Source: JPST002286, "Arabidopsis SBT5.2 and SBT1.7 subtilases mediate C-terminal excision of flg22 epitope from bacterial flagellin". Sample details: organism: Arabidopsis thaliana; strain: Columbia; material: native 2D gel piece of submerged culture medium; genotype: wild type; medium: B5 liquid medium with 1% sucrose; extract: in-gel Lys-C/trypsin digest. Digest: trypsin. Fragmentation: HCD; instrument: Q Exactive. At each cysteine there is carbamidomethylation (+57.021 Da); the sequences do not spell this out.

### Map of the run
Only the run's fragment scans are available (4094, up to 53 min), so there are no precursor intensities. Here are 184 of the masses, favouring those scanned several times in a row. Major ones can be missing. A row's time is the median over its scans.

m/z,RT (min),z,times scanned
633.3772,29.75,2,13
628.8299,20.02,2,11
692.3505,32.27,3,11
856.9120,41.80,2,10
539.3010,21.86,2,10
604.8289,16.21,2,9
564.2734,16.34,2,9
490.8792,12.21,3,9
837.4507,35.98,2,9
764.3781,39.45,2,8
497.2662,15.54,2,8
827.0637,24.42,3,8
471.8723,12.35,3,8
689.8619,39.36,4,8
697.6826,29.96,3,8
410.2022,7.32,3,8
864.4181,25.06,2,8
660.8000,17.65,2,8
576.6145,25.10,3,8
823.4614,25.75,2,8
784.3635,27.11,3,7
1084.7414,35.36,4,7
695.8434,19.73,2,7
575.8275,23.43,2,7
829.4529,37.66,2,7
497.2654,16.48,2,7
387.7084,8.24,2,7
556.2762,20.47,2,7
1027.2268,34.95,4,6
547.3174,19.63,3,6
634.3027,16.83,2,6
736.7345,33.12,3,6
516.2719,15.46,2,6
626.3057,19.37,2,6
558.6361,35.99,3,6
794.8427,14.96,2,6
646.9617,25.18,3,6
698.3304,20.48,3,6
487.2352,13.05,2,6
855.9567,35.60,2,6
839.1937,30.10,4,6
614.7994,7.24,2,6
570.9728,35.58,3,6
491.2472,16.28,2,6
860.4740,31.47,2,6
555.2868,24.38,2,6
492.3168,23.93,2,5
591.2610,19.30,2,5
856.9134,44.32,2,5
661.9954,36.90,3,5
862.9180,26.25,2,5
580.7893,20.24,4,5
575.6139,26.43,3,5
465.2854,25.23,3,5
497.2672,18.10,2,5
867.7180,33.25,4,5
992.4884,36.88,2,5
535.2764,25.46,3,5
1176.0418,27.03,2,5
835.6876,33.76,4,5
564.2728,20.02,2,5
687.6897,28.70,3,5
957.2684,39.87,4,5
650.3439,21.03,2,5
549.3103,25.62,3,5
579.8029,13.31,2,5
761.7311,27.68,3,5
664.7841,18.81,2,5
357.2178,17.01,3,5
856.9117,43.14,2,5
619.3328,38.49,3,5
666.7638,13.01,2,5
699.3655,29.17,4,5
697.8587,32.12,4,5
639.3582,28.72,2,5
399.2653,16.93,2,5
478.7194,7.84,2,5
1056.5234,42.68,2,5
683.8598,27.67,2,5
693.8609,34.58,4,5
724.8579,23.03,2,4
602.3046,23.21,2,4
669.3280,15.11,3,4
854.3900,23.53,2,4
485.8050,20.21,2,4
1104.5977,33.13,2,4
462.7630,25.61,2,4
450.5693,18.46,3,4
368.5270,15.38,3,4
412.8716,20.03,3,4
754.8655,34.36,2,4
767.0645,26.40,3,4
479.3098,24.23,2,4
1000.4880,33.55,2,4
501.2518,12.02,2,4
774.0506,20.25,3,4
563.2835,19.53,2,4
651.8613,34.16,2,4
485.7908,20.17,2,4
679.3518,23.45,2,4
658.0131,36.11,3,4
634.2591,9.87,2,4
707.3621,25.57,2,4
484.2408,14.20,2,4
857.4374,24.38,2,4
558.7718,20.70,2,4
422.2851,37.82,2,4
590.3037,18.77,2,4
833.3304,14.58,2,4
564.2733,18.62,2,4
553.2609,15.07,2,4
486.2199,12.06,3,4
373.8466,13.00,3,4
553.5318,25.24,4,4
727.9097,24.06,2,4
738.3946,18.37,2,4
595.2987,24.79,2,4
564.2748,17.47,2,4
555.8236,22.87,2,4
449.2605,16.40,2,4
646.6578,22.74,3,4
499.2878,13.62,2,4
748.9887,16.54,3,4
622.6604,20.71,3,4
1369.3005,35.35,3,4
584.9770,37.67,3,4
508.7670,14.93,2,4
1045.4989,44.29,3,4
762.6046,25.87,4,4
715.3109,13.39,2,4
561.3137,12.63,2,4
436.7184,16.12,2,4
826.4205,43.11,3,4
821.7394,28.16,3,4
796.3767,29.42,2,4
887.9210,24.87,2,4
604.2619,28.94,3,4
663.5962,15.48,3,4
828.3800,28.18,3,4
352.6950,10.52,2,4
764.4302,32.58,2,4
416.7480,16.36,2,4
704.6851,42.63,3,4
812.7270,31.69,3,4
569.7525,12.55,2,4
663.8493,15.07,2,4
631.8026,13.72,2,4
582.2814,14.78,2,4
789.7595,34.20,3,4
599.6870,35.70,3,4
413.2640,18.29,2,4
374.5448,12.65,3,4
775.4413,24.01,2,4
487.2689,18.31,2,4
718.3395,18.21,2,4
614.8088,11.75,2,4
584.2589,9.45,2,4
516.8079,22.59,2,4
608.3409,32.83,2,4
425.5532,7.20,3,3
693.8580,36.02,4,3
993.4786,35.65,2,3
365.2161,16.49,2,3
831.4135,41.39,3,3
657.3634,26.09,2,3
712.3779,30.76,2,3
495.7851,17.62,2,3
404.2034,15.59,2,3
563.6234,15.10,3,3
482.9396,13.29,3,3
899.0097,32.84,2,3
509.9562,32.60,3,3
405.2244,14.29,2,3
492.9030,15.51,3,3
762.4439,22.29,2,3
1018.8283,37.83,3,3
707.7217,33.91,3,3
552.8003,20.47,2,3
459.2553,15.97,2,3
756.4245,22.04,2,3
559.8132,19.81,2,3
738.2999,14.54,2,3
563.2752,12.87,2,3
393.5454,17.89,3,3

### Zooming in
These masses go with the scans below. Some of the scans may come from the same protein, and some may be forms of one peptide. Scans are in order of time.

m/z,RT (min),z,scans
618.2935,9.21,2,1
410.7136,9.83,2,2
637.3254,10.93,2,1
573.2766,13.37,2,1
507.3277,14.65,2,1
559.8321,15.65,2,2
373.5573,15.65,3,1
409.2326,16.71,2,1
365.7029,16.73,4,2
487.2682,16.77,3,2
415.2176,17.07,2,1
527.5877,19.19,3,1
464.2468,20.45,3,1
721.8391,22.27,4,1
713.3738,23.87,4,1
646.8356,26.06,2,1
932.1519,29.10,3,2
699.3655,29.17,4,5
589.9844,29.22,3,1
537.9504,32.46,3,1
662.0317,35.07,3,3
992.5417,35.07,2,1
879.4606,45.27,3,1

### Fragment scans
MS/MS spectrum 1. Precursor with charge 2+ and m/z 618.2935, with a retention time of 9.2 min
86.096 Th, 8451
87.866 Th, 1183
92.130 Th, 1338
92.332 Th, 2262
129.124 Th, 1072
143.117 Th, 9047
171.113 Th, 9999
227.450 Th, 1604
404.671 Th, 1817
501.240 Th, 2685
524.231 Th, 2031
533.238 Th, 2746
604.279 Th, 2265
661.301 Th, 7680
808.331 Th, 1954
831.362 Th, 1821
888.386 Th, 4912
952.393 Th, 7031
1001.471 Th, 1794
Peptide call: AVLGSM(+15.99)GSNNNR
Certainty: 90%
From: Probable protein phosphatase 2C 68 (PP2C68, Q84JD5, Arabidopsis thaliana)
Fragment assignments: L/I immonium (86.096), a2 (143.117), b2 (171.113), y7(2+) (404.671), y10-64(2+) (501.240), y10-18(2+) (524.231), y10(2+) (533.238), y5 (604.279), y6 (661.301), y7 (808.331), y9-64 (888.386), y9 (952.393), y10-64 (1001.471)

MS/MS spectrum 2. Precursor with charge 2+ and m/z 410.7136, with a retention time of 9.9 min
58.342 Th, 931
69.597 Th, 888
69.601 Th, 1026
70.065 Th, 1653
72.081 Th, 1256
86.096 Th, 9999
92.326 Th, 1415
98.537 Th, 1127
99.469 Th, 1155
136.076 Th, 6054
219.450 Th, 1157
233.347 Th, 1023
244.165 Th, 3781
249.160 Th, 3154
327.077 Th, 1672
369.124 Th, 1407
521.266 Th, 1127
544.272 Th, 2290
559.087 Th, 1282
Peptide call: LYDANPK
Certainty: 85%
From: glucan endo-1,3-beta-D-glucosidase (At3g07320, A0A654F4Y2, Arabidopsis thaliana)
Fragment assignments: P immonium (70.065), L/I immonium (86.096), Y immonium (136.076), y2 (244.165), a2 (249.160), y5 (544.272)

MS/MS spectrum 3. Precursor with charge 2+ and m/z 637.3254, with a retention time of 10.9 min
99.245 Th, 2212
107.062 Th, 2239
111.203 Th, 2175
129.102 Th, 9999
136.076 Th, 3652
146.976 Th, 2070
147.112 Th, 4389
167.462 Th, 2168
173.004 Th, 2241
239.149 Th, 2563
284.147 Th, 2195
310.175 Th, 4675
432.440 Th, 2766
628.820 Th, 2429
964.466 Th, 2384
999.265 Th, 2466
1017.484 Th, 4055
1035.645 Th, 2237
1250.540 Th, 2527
Peptide call: KQSQYETVYK
Certainty: 90%
From: Glycerophosphodiester phosphodiesterase GDPDL3 (GDPDL3, Q9SZ11, Arabidopsis thaliana)
Fragment assignments: y1-18 (129.102), Y immonium (136.076), y1 (147.112), b2-18 (239.149), y2 (310.175), precursor-17(2+) (628.820), b8 (964.466), y8 (1017.484)

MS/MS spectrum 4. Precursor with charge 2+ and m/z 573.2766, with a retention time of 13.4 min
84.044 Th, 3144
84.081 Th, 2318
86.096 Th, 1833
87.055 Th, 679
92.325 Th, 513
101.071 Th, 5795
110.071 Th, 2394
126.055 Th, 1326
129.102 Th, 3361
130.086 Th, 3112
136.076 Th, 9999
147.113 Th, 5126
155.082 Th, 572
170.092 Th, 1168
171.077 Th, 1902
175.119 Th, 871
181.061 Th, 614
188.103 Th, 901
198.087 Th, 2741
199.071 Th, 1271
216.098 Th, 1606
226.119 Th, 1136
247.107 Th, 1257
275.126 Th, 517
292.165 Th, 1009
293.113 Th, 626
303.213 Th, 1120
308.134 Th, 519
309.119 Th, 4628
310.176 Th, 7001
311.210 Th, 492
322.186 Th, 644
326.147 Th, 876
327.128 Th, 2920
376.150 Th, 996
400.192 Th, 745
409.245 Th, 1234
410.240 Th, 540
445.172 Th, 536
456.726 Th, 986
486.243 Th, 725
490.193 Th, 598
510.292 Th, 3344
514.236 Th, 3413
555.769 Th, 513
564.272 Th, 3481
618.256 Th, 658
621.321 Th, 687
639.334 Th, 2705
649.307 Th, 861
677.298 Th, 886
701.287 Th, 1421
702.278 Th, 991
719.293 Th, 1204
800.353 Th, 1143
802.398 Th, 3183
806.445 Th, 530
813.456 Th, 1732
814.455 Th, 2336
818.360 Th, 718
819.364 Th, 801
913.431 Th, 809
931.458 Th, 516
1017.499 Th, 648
Peptide call: QSQYETVYK
Certainty: 99%
From: Glycerophosphodiester phosphodiesterase GDPDL3 (GDPDL3, Q9SZ11, Arabidopsis thaliana)
Fragment assignments: E-18 immonium (84.044), K-17 immonium (84.081), a1 (101.071), y1-18 (129.102), y1-17 (130.086), Y immonium (136.076), y1 (147.113), a2 (188.103), b2-18 (198.087), b2-17 (199.071), b2 (216.098), y2-18 (292.165), int YE (293.113), y2 (310.176), b3-18 (326.147), b3-17 (327.128), y3 (409.245), y7-18(2+) (456.726), b4-17 (490.193), y4 (510.292), precursor-18(2+) (564.272), b5-18 (618.256), y5-18 (621.321), y5 (639.334), b6-18 (719.293), y6 (802.398), y7-17 (913.431)
Probable co-eluting peptide: RDQNYPGAIAIHHPNVAEKR (4+), giving y1 (175.119), y2 (303.213), b3 (400.192), b4 (514.236), b5 (677.298), y7 (813.456)

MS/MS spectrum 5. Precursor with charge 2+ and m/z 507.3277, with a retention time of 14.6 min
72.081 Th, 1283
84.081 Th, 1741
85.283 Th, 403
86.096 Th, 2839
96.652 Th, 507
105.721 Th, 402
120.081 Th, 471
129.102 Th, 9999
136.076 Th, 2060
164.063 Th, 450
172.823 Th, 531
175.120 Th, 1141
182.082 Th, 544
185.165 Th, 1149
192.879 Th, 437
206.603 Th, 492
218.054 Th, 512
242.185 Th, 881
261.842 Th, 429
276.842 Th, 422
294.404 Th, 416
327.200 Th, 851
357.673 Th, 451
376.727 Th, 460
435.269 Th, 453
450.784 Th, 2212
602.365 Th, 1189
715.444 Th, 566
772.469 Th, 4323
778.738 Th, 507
Peptide call: unidentified

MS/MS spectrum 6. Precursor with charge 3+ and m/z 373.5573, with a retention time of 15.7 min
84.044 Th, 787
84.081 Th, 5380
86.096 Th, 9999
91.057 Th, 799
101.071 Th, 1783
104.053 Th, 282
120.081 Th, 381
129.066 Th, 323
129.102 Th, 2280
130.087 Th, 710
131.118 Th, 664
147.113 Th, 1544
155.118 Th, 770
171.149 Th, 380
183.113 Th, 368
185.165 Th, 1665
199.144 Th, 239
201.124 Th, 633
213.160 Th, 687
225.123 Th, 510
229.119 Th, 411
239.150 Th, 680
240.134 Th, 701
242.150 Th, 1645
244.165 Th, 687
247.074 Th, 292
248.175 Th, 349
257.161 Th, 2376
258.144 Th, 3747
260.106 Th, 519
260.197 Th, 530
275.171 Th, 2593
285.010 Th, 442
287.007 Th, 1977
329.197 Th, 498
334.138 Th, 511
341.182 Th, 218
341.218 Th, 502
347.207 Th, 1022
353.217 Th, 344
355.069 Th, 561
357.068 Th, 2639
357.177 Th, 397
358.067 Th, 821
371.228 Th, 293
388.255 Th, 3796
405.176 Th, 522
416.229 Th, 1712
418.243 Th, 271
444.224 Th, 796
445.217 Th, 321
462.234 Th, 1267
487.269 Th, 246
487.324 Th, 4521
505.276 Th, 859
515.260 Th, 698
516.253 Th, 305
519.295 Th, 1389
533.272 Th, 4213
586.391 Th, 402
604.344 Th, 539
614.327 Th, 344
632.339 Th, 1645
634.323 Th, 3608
Peptide call: KFADAVVIQK
Certainty: 99%
From: Glycerophosphodiester phosphodiesterase GDPDL3 (GDPDL3, Q9SZ11, Arabidopsis thaliana)
Fragment assignments: Q-17 immonium (84.044), K-17 immonium (84.081), L/I immonium (86.096), Q immonium (101.071), F immonium (120.081), y1-18 (129.102), y1-17 (130.087), y1 (147.113), int VV-28 (171.149), int VI-28 (185.165), int VV (199.144), int VI (213.160), int IQ (242.150), y4(2+) (244.165), a2 (248.175), y2-18 (257.161), y2-17 (258.144), y2 (275.171), b3-18 (329.197), int FAD (334.138), int VIQ (341.218), b3 (347.207), int ADAV (357.177), y3-17 (371.228), y3 (388.255), int FADA (405.176), b4-18 (444.224), b4 (462.234), y9-17(2+) (487.269), y4 (487.324), a5 (505.276), b5-18 (515.260), b5 (533.272), y5 (586.391), a6 (604.344), b6-18 (614.327), b6 (632.339)

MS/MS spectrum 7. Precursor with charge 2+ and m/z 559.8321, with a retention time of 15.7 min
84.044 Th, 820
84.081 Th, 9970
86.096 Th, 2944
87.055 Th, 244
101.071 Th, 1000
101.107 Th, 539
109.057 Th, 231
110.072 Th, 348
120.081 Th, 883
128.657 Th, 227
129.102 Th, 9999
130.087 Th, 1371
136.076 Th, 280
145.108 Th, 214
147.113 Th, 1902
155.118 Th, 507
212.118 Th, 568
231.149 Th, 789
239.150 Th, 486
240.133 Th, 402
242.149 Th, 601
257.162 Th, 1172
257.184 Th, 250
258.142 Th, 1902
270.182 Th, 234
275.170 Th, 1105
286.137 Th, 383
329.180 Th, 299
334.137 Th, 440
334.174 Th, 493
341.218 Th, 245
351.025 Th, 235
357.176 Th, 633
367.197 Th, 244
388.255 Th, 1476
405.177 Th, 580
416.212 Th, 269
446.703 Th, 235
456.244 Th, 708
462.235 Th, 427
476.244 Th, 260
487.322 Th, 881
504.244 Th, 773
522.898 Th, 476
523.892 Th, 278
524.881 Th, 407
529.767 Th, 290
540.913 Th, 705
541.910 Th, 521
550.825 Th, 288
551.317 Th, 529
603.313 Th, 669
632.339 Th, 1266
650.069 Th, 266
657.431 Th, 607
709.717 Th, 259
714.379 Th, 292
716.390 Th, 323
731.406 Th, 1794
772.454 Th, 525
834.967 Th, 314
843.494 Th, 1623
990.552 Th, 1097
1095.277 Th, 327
Same neutral mass as scan 6, at another charge and at about the same time. The peaks in common include that scan's b4, b6, y1, y2, y3 and y4.
Peptide call: KFADAVVIQK
Certainty: 99%
From: Glycerophosphodiester phosphodiesterase GDPDL3 (GDPDL3, Q9SZ11, Arabidopsis thaliana)
Fragment assignments: Q-17 immonium (84.044), K-17 immonium (84.081), L/I immonium (86.096), Q immonium (101.071), a1 (101.107), F immonium (120.081), y1-18 (129.102), y1-17 (130.087), y1 (147.113), y2-18 (257.162), y2-17 (258.142), int AVV (270.182), y2 (275.170), int DAV (286.137), int FAD (334.137), int VIQ (341.218), int ADAV (357.176), y3 (388.255), int FADA (405.177), b4 (462.235), y4 (487.322), precursor-18(2+) (550.825), precursor-17(2+) (551.317), b6 (632.339), y6 (657.431), b7-17 (714.379), b7 (731.406), y7 (772.454), y8 (843.494), y9 (990.552)

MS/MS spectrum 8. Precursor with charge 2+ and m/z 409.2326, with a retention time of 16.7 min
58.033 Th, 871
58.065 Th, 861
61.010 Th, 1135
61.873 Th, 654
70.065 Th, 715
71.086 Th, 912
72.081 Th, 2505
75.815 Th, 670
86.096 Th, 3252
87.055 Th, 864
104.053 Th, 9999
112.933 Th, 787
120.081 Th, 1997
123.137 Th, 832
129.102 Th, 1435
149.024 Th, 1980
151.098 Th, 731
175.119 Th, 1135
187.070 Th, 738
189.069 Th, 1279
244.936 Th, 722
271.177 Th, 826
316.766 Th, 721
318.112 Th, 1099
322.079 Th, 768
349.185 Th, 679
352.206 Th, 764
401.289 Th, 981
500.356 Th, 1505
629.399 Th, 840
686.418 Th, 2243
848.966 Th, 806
Peptide call: MGEVIIR
Certainty: 99%
From: Cysteine-rich repeat secretory protein 57 (CRRSP57, Q9FHD5, Arabidopsis thaliana)
Fragment assignments: V immonium (72.081), L/I immonium (86.096), M immonium (104.053), y1 (175.119), int GE (187.070), b2 (189.069), y2-17 (271.177), b3 (318.112), y3 (401.289), y4 (500.356), y5 (629.399), y6 (686.418)

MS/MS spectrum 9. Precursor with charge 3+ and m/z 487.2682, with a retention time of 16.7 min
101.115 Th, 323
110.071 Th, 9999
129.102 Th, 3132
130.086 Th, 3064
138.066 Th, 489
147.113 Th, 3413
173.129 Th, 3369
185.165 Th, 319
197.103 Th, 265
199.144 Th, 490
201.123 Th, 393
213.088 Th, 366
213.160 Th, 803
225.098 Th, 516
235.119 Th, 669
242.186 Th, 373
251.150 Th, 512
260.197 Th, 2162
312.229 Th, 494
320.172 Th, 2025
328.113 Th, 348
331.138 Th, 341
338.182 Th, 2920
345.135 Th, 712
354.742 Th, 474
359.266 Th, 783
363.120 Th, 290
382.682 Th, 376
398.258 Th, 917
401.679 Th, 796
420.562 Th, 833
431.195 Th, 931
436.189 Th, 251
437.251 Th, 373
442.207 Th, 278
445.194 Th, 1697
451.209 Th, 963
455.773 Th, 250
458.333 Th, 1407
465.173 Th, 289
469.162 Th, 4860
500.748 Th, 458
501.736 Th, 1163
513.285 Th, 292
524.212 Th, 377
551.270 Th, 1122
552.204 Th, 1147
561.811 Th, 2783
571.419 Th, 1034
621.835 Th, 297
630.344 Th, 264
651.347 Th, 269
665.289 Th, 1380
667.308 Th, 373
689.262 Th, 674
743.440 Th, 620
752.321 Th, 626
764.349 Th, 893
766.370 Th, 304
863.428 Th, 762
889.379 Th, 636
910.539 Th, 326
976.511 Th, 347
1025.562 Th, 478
Peptide call: SLHPDDSHIVVLK
Certainty: 99%
From: Probable protein phosphatase 2C 68 (PP2C68, Q84JD5, Arabidopsis thaliana) (or a close relative)
Fragment assignments: H immonium (110.071), y1-18 (129.102), y1-17 (130.086), y1 (147.113), a2 (173.129), int IV-28 (185.165), int SH-28 (197.103), int VV (199.144), b2 (201.123), int PD (213.088), int IV (213.160), int SH (225.098), int HP (235.119), y2-18 (242.186), int LH (251.150), y2 (260.197), int IVV (312.229), b3-18 (320.172), int PDD (328.113), b3 (338.182), y6(2+) (354.742), y3 (359.266), y7(2+) (398.258), y11(3+) (420.562), b8-18(2+) (436.189), int SHIV (437.251), b8(2+) (445.194), y8(2+) (455.773), y4 (458.333), int HPDD (465.173), b9(2+) (501.736), y9(2+) (513.285), b10(2+) (551.270), int PDDSH (552.204), y10(2+) (561.811), y5 (571.419), y11(2+) (630.344), b6 (665.289), b7 (752.321), b8 (889.379), y8 (910.539), y9 (1025.562)

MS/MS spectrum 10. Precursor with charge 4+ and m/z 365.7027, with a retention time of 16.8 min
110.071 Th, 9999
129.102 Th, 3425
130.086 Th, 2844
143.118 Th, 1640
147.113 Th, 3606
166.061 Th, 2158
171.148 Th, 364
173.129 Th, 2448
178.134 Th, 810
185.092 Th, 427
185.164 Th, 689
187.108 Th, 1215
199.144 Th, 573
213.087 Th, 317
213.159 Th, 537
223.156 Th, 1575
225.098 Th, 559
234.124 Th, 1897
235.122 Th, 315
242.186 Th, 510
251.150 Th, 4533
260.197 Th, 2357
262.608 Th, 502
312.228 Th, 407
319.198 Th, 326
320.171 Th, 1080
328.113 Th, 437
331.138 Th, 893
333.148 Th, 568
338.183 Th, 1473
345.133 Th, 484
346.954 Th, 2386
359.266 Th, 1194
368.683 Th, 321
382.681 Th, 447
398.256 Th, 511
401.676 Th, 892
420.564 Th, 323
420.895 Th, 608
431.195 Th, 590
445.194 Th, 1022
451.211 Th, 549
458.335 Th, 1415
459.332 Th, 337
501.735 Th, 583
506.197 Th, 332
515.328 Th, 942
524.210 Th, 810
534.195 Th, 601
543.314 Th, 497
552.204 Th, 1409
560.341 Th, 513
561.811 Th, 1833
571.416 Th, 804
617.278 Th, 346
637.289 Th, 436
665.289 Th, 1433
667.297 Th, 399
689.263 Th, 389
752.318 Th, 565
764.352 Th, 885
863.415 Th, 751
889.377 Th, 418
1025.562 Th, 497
Same neutral mass as scan 9, in a different charge state and at about the same time. The peaks in common include scan 9's y2, y3, y4, y5, y7(2+), y9, y10(2+) and y11(3+).
Peptide call: SLHPDDSHIVVLK
Certainty: 99%
From: Probable protein phosphatase 2C 68 (PP2C68, Q84JD5, Arabidopsis thaliana) (or a close relative)
Fragment assignments: H immonium (110.071), y1-18 (129.102), y1-17 (130.086), y1 (147.113), int VV-28 (171.148), a2 (173.129), int PD-28 (185.092), int IV-28 (185.164), int VV (199.144), int PD (213.087), int IV (213.159), int LH-28 (223.156), int SH (225.098), y2-18 (242.186), int LH (251.150), y2 (260.197), int IVV (312.228), b3-18 (320.171), int PDD (328.113), b6(2+) (333.148), b3 (338.183), y3 (359.266), y7(2+) (398.256), y11(3+) (420.564), b8(2+) (445.194), y4 (458.335), b9(2+) (501.735), int PDDSH (552.204), y10(2+) (561.811), y5 (571.416), b6 (665.289), b7 (752.318), b8 (889.377), y9 (1025.562)

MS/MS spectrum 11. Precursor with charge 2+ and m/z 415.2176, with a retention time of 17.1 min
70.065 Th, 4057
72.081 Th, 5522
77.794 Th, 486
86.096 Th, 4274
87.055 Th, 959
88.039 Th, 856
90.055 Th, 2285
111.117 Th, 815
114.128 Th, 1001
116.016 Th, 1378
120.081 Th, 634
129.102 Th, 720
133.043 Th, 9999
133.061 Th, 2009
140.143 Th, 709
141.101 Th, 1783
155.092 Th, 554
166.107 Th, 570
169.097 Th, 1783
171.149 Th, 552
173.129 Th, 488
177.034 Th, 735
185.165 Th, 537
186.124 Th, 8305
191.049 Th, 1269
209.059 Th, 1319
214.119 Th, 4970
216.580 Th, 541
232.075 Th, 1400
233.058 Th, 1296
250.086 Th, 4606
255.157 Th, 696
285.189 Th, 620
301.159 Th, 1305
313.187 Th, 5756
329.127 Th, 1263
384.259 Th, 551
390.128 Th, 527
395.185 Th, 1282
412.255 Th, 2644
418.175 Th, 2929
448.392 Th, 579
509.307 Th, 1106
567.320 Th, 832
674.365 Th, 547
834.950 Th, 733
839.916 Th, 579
Peptide call: NVVVPACA
Certainty: 99%
From: Heparanase-like protein 3 (At5g34940, Q9FZP1, Arabidopsis thaliana)
Fragment assignments: P immonium (70.065), V immonium (72.081), a1 (87.055), y1 (90.055), C(cam) immonium (133.043), int PA-28 (141.101), int PA (169.097), a2 (186.124), b2 (214.119), y2-18 (232.075), y2 (250.086), a3 (285.189), b3 (313.187), int PAC (329.127), a4 (384.259), b4 (412.255), y4 (418.175), b5 (509.307)

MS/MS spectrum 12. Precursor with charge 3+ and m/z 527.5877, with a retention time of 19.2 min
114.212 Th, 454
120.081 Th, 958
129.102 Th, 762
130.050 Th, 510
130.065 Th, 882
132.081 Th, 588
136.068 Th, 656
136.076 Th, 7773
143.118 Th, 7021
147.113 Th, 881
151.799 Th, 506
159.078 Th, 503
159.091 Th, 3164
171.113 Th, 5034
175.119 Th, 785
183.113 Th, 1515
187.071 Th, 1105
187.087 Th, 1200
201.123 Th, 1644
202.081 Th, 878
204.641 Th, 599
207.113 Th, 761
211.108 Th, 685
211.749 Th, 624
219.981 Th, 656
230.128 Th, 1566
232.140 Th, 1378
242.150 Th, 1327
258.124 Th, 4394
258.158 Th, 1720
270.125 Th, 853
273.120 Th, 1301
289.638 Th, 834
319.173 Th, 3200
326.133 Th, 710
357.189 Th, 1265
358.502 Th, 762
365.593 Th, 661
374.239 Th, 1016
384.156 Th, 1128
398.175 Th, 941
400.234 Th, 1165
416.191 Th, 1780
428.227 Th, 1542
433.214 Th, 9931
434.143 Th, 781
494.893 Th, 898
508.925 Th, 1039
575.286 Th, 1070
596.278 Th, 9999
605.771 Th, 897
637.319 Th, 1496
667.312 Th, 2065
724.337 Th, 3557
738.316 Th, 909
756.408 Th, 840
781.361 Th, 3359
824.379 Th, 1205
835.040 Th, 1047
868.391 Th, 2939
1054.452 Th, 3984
Peptide call: AVAWVGESGGAYNSGR
Certainty: 99%
From: Heparanase-like protein 3 (At5g34940, Q9FZP1, Arabidopsis thaliana)
Fragment assignments: Y immonium (136.076), a2 (143.118), int GE-28 (159.078), W immonium (159.091), b2 (171.113), y1 (175.119), int GE (187.071), int NS (202.081), int AW-28 (230.128), y2 (232.140), b3 (242.150), int AW (258.124), int SGGA (273.120), y5-18(2+) (289.638), y3 (319.173), int VAW (357.189), a4 (400.234), y4-17 (416.191), b4 (428.227), y4 (433.214), y5 (596.278), y6 (667.312), y7 (724.337), y8 (781.361), y9 (868.391), y11 (1054.452)

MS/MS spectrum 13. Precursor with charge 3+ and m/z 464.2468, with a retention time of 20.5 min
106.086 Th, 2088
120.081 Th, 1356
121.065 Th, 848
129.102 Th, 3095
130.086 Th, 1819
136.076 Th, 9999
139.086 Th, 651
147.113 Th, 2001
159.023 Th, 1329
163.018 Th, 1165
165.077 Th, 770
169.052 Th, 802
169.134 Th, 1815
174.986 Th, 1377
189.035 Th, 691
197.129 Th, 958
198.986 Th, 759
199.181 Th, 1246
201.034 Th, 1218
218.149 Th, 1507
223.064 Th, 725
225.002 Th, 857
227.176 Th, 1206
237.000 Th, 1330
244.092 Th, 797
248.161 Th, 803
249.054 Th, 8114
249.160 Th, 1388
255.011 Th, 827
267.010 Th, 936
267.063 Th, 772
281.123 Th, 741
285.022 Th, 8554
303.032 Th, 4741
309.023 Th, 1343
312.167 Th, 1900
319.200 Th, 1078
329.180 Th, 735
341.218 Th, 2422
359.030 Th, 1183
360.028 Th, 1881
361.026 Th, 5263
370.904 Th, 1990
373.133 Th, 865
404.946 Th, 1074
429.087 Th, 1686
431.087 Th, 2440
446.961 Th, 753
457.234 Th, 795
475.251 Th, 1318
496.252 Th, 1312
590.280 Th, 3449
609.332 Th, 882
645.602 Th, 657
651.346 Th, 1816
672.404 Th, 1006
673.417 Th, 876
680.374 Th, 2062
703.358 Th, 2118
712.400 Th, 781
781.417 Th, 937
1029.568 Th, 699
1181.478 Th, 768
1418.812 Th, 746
Peptide call: ILNPSYLDQEAK
Certainty: 99%
From: Heparanase-like protein 3 (At5g34940, Q9FZP1, Arabidopsis thaliana)
Fragment assignments: y1-18 (129.102), y1-17 (130.086), Y immonium (136.076), y1 (147.113), a2 (199.181), y2 (218.149), b2 (227.176), y3-18 (329.180), b3 (341.218), int DQE (373.133), y4 (475.251), y5 (590.280), y6 (703.358)

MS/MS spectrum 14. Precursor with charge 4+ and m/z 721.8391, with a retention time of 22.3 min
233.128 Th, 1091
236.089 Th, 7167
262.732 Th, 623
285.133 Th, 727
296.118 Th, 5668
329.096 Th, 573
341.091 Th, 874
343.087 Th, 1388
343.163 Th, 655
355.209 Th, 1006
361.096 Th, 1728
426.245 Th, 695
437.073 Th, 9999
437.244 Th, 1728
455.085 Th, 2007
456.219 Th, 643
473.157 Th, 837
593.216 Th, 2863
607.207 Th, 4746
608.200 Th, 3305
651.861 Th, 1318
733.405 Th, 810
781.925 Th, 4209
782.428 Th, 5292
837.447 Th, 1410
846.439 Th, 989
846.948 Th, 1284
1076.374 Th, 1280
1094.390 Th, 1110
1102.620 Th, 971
Peptide call: CTGCELGGDSGVEPYTVAHNQLLAHAK
Certainty: 90%
From: Myrosinase 4 (TGG4, Q8GRX1, Arabidopsis thaliana) (or a close relative)
Fragment assignments: int LGGD (343.163), y3 (355.209), y4 (426.245), y12(2+) (651.861), y13(2+) (733.405), y14(2+) (781.925), y14(2+)+i (782.428), y15-18(2+) (837.447), y15(2+) (846.439), y15(2+)+i (846.948), b11-18 (1076.374), b11 (1094.390), y10 (1102.620)

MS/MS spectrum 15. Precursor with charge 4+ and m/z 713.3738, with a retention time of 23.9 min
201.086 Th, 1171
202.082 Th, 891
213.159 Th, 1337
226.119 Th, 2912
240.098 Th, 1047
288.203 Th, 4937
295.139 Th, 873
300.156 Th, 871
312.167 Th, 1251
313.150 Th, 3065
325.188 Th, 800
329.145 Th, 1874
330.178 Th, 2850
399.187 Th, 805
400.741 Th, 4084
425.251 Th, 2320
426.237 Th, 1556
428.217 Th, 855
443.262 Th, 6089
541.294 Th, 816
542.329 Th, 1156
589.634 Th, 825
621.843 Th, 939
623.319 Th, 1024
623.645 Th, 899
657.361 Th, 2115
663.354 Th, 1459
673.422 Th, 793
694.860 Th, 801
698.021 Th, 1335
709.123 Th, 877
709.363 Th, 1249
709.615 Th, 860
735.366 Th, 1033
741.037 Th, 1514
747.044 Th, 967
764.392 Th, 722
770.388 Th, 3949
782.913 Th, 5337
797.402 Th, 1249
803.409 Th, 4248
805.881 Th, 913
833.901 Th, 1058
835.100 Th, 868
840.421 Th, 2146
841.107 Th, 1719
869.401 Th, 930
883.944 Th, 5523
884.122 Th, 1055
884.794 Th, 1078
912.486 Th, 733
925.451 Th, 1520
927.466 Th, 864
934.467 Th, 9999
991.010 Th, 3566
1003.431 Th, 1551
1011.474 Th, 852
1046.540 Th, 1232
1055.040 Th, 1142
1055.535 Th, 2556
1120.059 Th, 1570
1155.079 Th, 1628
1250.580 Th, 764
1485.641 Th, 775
Peptide call: SNKIVAEQLTSDHNAALEEVRQELR
Certainty: 99%
From: Probable protein phosphatase 2C 68 (PP2C68, Q84JD5, Arabidopsis thaliana)
Fragment assignments: int AE (201.086), b2 (202.082), int IV (213.159), y2 (288.203), int VAE (300.156), b3-18 (312.167), b3-17 (313.150), int AEQ (329.145), b3 (330.178), y6(2+) (400.741), b4-18 (425.251), b4-17 (426.237), int VAEQ (428.217), b4 (443.262), b5 (542.329), y15(3+) (589.634), y10(2+) (621.843), y16(3+) (623.319), y11(2+) (657.361), precursor-17(4+) (709.123), y20(3+) (770.388), y13(2+) (782.913), y21(3+) (803.409), b16(2+) (840.421), y22(3+) (841.107), y15(2+) (883.944), y7-17 (912.486), y16(2+) (934.467), y17(2+) (991.010), y18(2+) (1055.040), y18(2+)+i (1055.535), y20(2+) (1155.079)

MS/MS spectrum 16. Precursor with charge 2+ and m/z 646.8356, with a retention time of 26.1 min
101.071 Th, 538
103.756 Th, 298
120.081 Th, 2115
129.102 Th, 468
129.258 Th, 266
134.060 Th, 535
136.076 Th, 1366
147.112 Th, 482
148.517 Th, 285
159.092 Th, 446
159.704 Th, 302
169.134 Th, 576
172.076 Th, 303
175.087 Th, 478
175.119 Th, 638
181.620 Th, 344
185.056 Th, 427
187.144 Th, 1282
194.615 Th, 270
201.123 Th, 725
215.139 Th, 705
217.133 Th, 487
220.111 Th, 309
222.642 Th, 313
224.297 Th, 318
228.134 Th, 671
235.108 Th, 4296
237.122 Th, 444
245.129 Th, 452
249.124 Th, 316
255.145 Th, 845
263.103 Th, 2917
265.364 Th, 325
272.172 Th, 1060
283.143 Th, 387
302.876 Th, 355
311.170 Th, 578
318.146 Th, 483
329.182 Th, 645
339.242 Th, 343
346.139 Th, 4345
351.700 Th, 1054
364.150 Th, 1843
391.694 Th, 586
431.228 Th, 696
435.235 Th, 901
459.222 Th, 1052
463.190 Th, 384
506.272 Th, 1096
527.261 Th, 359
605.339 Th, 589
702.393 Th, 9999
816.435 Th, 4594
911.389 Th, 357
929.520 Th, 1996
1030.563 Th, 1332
Peptide call: DFTLNPVAYPR
Certainty: 99%
From: Alpha-xylosidase 1 (XYL1, Q9S7Y7, Arabidopsis thaliana)
Fragment assignments: F immonium (120.081), Y immonium (136.076), y1 (175.119), int TL-28 (187.144), int TL (215.139), int LN (228.134), a2 (235.108), int FT (249.124), y2-17 (255.145), b2 (263.103), y2 (272.172), int NPV (311.170), int TLN (329.182), b3-18 (346.139), y6(2+) (351.700), b3 (364.150), int PVAY (431.228), y3 (435.235), b4-18 (459.222), y4 (506.272), y5 (605.339), y6 (702.393), y7 (816.435), y8 (929.520), y9 (1030.563)

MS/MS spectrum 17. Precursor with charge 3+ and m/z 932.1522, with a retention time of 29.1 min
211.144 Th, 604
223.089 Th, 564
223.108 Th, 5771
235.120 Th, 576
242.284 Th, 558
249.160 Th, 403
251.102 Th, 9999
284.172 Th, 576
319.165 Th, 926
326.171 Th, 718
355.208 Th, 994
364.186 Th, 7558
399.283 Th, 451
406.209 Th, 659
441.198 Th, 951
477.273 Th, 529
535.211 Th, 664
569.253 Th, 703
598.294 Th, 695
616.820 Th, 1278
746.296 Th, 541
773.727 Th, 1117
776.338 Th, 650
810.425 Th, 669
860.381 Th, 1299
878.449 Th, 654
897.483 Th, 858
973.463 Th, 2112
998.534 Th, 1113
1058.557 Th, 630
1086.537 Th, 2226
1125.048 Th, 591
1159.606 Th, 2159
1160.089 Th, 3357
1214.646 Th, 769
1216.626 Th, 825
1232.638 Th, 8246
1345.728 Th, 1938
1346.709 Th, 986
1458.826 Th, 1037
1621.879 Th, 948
Peptide call: SYILPLDDQQYLLPHTSLVQDAHK
Certainty: 99%
From: Glycerophosphodiester phosphodiesterase GDPDL3 (GDPDL3, Q9SZ11, Arabidopsis thaliana)
Fragment assignments: int LP (211.144), a2 (223.108), int PH (235.120), b2 (251.102), y2 (284.172), int PLD (326.171), y3 (355.208), b3 (364.186), int PLDD (441.198), b4 (477.273), y5 (598.294), y11(2+) (616.820), y8 (897.483), y9 (998.534), y20(2+) (1159.606), y11-18 (1214.646), y11 (1232.638), y12 (1345.728), y13 (1458.826), y14 (1621.879)

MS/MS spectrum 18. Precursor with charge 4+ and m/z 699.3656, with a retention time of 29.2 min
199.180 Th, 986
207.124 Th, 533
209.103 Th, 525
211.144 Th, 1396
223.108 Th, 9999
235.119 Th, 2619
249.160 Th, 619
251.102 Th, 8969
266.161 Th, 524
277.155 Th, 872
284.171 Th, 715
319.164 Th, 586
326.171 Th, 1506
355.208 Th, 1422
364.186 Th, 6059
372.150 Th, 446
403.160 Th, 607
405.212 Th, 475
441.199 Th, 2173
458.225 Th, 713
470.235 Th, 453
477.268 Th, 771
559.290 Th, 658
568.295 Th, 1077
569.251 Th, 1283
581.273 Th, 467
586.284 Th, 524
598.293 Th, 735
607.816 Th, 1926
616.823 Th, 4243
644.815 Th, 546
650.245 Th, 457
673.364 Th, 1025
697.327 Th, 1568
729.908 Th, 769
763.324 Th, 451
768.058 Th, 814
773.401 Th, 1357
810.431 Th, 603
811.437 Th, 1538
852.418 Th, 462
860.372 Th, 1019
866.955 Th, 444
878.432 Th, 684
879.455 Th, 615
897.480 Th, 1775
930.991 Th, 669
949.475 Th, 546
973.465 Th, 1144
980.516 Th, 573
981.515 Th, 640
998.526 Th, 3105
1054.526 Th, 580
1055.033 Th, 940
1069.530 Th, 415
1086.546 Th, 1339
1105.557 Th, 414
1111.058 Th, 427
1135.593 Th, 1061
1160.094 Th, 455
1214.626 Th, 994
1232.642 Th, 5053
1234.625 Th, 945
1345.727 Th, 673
The same neutral mass as scan 17, at another charge and at about the same time. Shared peaks include that scan's y2, y3, y5, y8, y9, y11, y11(2+) and y12.
Peptide call: SYILPLDDQQYLLPHTSLVQDAHK
Certainty: 99%
From: Glycerophosphodiester phosphodiesterase GDPDL3 (GDPDL3, Q9SZ11, Arabidopsis thaliana)
Fragment assignments: int PH-28 (207.124), int AH (209.103), int LP (211.144), a2 (223.108), int PH (235.119), int YI-28 (249.160), b2 (251.102), y2-18 (266.161), int YI (277.155), y2 (284.171), int PLD (326.171), y3 (355.208), b3 (364.186), int DQQ (372.150), int QYL (405.212), int PLDD (441.199), y4 (470.235), b4 (477.268), y10-18(2+) (559.290), y10(2+) (568.295), y5-17 (581.273), y5 (598.293), y11-18(2+) (607.816), y11(2+) (616.823), y12(2+) (673.364), y13(2+) (729.908), y20(3+) (773.401), y14(2+) (811.437), y15-17(2+) (866.955), y8-18 (879.455), y8 (897.480), y16-17(2+) (930.991), b16(2+) (949.475), y9-18 (980.516), y9-18+i (981.515), y9 (998.526), y18(2+) (1054.526), y18(2+)+i (1055.033), y19(2+) (1111.058), y10 (1135.593), y11-18 (1214.626), y11 (1232.642), y12 (1345.727)

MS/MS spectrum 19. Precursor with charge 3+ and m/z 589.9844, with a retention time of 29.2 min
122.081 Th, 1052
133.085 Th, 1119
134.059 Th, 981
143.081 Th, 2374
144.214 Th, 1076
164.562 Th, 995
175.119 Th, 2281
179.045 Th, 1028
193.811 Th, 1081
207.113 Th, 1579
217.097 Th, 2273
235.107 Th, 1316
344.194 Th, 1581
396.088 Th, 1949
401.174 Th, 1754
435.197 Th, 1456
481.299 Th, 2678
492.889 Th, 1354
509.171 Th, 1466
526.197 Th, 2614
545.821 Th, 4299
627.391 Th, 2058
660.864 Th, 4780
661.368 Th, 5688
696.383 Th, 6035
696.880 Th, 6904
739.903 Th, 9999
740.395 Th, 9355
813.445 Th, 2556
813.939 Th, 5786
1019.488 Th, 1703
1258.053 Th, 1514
Peptide call: AAFSATEEGFLTLVRR
Certainty: 90%
From: Probable protein phosphatase 2C 68 (PP2C68, Q84JD5, Arabidopsis thaliana)
Fragment assignments: b2 (143.081), y1 (175.119), y8(2+) (481.299), y9(2+) (545.821), y5-17 (627.391), y11(2+) (660.864), y11(2+)+i (661.368), y12(2+) (696.383), y12(2+)+i (696.880), y13(2+) (739.903)

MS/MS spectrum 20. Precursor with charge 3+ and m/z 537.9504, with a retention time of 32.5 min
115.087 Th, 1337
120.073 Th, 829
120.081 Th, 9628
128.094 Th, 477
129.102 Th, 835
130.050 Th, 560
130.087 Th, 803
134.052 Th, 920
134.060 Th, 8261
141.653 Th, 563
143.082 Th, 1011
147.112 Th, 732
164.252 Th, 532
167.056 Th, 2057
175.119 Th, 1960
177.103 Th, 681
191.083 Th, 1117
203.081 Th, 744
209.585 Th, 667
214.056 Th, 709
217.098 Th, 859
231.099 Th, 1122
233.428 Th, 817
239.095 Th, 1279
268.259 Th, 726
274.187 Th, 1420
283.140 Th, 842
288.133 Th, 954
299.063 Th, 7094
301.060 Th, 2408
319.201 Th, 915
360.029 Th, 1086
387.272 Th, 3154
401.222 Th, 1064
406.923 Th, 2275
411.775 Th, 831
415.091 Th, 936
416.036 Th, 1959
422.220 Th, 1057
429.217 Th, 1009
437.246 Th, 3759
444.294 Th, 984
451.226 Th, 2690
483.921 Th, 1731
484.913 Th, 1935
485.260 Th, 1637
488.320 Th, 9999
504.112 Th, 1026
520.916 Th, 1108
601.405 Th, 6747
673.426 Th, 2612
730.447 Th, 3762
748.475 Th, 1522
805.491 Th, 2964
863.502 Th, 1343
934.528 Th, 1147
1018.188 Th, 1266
Peptide call: AAFSATEEGFLTLVR
Certainty: 99%
From: Probable protein phosphatase 2C 68 (PP2C68, Q84JD5, Arabidopsis thaliana)
Fragment assignments: a2 (115.087), F immonium (120.081), b2 (143.082), y1 (175.119), y2 (274.187), y3 (387.272), y4 (488.320), y5 (601.405), y6 (748.475), y7 (805.491)

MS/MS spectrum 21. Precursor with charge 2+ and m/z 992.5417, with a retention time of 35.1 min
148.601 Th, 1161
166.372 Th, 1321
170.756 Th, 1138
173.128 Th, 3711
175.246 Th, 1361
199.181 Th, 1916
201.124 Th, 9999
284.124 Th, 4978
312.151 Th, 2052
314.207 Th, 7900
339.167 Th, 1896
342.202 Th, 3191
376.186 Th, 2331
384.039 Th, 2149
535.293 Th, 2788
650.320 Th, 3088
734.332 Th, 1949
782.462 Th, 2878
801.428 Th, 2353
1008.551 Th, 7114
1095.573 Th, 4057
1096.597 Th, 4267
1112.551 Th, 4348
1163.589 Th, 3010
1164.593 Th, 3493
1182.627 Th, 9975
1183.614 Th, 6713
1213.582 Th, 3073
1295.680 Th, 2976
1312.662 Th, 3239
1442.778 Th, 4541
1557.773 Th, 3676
Peptide call: TVLIDFISSPEVNFFKK
Certainty: 99%
From: Glycerophosphodiester phosphodiesterase GDPDL3 (GDPDL3, Q9SZ11, Arabidopsis thaliana)
Fragment assignments: a2 (173.128), b2 (201.124), b3 (314.207), int LID (342.202), int IDF (376.186), y6 (782.462), y8 (1008.551), y9 (1095.573), y10-18 (1164.593), y10 (1182.627), y11 (1295.680), y12 (1442.778), y13 (1557.773)

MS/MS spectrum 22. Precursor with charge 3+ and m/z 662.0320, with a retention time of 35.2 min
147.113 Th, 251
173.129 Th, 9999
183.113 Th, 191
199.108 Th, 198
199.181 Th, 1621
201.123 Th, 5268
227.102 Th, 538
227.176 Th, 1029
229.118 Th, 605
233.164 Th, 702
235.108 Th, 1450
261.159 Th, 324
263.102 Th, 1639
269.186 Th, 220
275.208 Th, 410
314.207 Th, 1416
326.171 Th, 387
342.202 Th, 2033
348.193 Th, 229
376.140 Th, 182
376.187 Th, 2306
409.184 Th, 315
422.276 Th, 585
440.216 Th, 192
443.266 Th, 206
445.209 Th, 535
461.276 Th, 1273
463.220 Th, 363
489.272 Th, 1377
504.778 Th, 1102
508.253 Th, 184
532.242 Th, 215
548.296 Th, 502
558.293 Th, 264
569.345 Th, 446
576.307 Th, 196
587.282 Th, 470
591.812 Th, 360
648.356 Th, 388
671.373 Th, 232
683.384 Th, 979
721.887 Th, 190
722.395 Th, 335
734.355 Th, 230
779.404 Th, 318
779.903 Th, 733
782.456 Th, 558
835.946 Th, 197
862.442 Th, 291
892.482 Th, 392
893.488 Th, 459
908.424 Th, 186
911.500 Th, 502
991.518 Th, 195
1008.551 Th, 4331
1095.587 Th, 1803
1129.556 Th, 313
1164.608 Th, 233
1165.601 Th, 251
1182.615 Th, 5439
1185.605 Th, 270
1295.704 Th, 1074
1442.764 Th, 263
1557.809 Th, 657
Same neutral mass as scan 21, at another charge and at about the same time. Shared peaks include scan 21's b2, b3, y6, y8, y9, y10, y11 and y12.
Peptide call: TVLIDFISSPEVNFFKK
Certainty: 99%
From: Glycerophosphodiester phosphodiesterase GDPDL3 (GDPDL3, Q9SZ11, Arabidopsis thaliana)
Fragment assignments: y1 (147.113), a2 (173.129), b2-18 (183.113), int PE-28 (199.108), int LI-28 (199.181), b2 (201.123), int PE (227.102), int LI (227.176), int ID (229.118), int FI-28 (233.164), int DF-28 (235.108), int FI (261.159), int DF (263.102), y2 (275.208), b3 (314.207), int PEV (326.171), int LID (342.202), int FIS (348.193), int IDF (376.187), y3 (422.276), int PEVN (440.216), int DFIS (463.220), int LIDF (489.272), y8(2+) (504.778), int VNFF (508.253), y9(2+) (548.296), y4 (569.345), int PEVNF (587.282), y10(2+) (591.812), y11(2+) (648.356), b6-18 (671.373), y5 (683.384), y12(2+) (721.887), int PEVNFF (734.355), y13(2+) (779.404), y6 (782.456), y14(2+) (835.946), y15(2+) (892.482), y7-18 (893.488), y7 (911.500), y8-17 (991.518), y8 (1008.551), y9 (1095.587), y10-18 (1164.608), y10 (1182.615), y11 (1295.704), y12 (1442.764), y13 (1557.809)

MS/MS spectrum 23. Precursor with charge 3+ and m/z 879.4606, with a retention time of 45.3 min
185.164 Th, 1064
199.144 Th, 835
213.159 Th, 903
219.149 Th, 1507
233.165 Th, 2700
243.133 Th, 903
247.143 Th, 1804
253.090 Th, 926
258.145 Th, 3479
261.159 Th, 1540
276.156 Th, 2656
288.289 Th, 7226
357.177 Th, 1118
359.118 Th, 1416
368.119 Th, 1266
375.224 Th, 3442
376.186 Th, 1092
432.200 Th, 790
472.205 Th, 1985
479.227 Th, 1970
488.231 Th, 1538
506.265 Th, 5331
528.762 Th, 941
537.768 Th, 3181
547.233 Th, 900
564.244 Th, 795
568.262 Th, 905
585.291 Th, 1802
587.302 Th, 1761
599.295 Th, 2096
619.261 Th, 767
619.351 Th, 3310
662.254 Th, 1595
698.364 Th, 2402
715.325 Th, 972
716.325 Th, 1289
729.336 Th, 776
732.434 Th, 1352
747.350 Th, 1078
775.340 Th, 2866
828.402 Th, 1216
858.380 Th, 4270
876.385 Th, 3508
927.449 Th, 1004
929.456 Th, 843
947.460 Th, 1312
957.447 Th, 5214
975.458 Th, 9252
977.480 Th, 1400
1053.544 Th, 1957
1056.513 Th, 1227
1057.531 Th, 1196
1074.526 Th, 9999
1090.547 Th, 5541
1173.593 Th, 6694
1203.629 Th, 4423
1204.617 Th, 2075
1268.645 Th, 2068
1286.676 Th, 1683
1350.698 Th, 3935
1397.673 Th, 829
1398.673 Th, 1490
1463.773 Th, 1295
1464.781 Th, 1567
Peptide call: FFHDDITVVVIFIDNELLMVEK
Certainty: 99%
From: Probable protein phosphatase 2C 68 (PP2C68, Q84JD5, Arabidopsis thaliana)
Fragment assignments: int VI-28 (185.164), int VV (199.144), int VI (213.159), int IF-28 (233.165), int EL (243.133), y2-18 (258.145), int IF (261.159), y2 (276.156), int NEL (357.177), int DNE (359.118), int HDD (368.119), y3 (375.224), int FID (376.186), b3 (432.200), int IDNE (472.205), b8-18(2+) (479.227), b8(2+) (488.231), y4 (506.265), b9-18(2+) (528.762), b9(2+) (537.768), b4 (547.233), b10(2+) (587.302), y5 (619.351), b5 (662.254), y6 (732.434), a6 (747.350), b6 (775.340), b7-18 (858.380), b7 (876.385), a8 (947.460), b8-18 (957.447), b8 (975.458), b9-18 (1056.513), b9 (1074.526), y9 (1090.547), b10 (1173.593), y10 (1203.629), b11 (1286.676), y11 (1350.698), y12 (1463.773), y12+i (1464.781)
Probable co-eluting peptide: FVLESQGNAIVGFYGR (2+), giving b2 (247.143), y5 (599.295), y6 (698.364), y10 (1053.544), y12 (1268.645), y13 (1397.673)

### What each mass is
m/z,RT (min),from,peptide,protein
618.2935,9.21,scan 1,AVLGSM(+15.99)GSNNNR,PP2C68
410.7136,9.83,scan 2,LYDANPK,"glucan endo-1,3-beta-D-glucosidase (A0A654F4Y2)"
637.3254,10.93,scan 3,KQSQYETVYK,GDPDL3
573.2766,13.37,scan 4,QSQYETVYK,GDPDL3
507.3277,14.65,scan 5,unassigned,-
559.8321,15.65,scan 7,KFADAVVIQK,GDPDL3
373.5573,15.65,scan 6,KFADAVVIQK,GDPDL3
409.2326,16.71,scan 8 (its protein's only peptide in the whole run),MGEVIIR,CRRSP57 (rests on one peptide)
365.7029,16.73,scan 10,SLHPDDSHIVVLK,PP2C68 (or a close relative)
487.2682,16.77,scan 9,SLHPDDSHIVVLK,PP2C68 (or a close relative)
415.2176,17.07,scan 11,NVVVPACA,At5g34940
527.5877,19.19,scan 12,AVAWVGESGGAYNSGR,At5g34940
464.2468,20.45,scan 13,ILNPSYLDQEAK,At5g34940
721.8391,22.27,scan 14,CTGCELGGDSGVEPYTVAHNQLLAHAK,TGG4 (or a close relative)
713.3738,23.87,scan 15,SNKIVAEQLTSDHNAALEEVRQELR,PP2C68
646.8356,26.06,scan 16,DFTLNPVAYPR,XYL1
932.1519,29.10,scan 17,SYILPLDDQQYLLPHTSLVQDAHK,GDPDL3
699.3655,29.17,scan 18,SYILPLDDQQYLLPHTSLVQDAHK,GDPDL3
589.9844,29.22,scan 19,AAFSATEEGFLTLVRR,PP2C68
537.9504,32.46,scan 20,AAFSATEEGFLTLVR,PP2C68
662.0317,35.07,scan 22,TVLIDFISSPEVNFFKK,GDPDL3
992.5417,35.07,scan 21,TVLIDFISSPEVNFFKK,GDPDL3
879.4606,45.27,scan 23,FFHDDITVVVIFIDNELLMVEK,PP2C68

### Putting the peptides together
- Scans 1, 9, 10, 15, 19, 20 and 23: 6 peptides of Probable protein phosphatase 2C 68 (PP2C68, Q84JD5, Arabidopsis thaliana). These scans cover residues 123-138, 173-222 and 347-368 of its 393 residues. 1 of the peptides could also come from a close relative.
- Scans 3, 4, 6, 7, 17, 18, 21 and 22: 5 peptides of Glycerophosphodiester phosphodiesterase GDPDL3 (GDPDL3, Q9SZ11, Arabidopsis thaliana). These scans cover residues 199-215, 267-290, 549-558 and 576-585 of its 759 residues.
- Scans 11, 12 and 13: 3 peptides of Heparanase-like protein 3 (At5g34940, Q9FZP1, Arabidopsis thaliana). These scans cover residues 286-297, 313-328 and 529-536 of its 536 residues.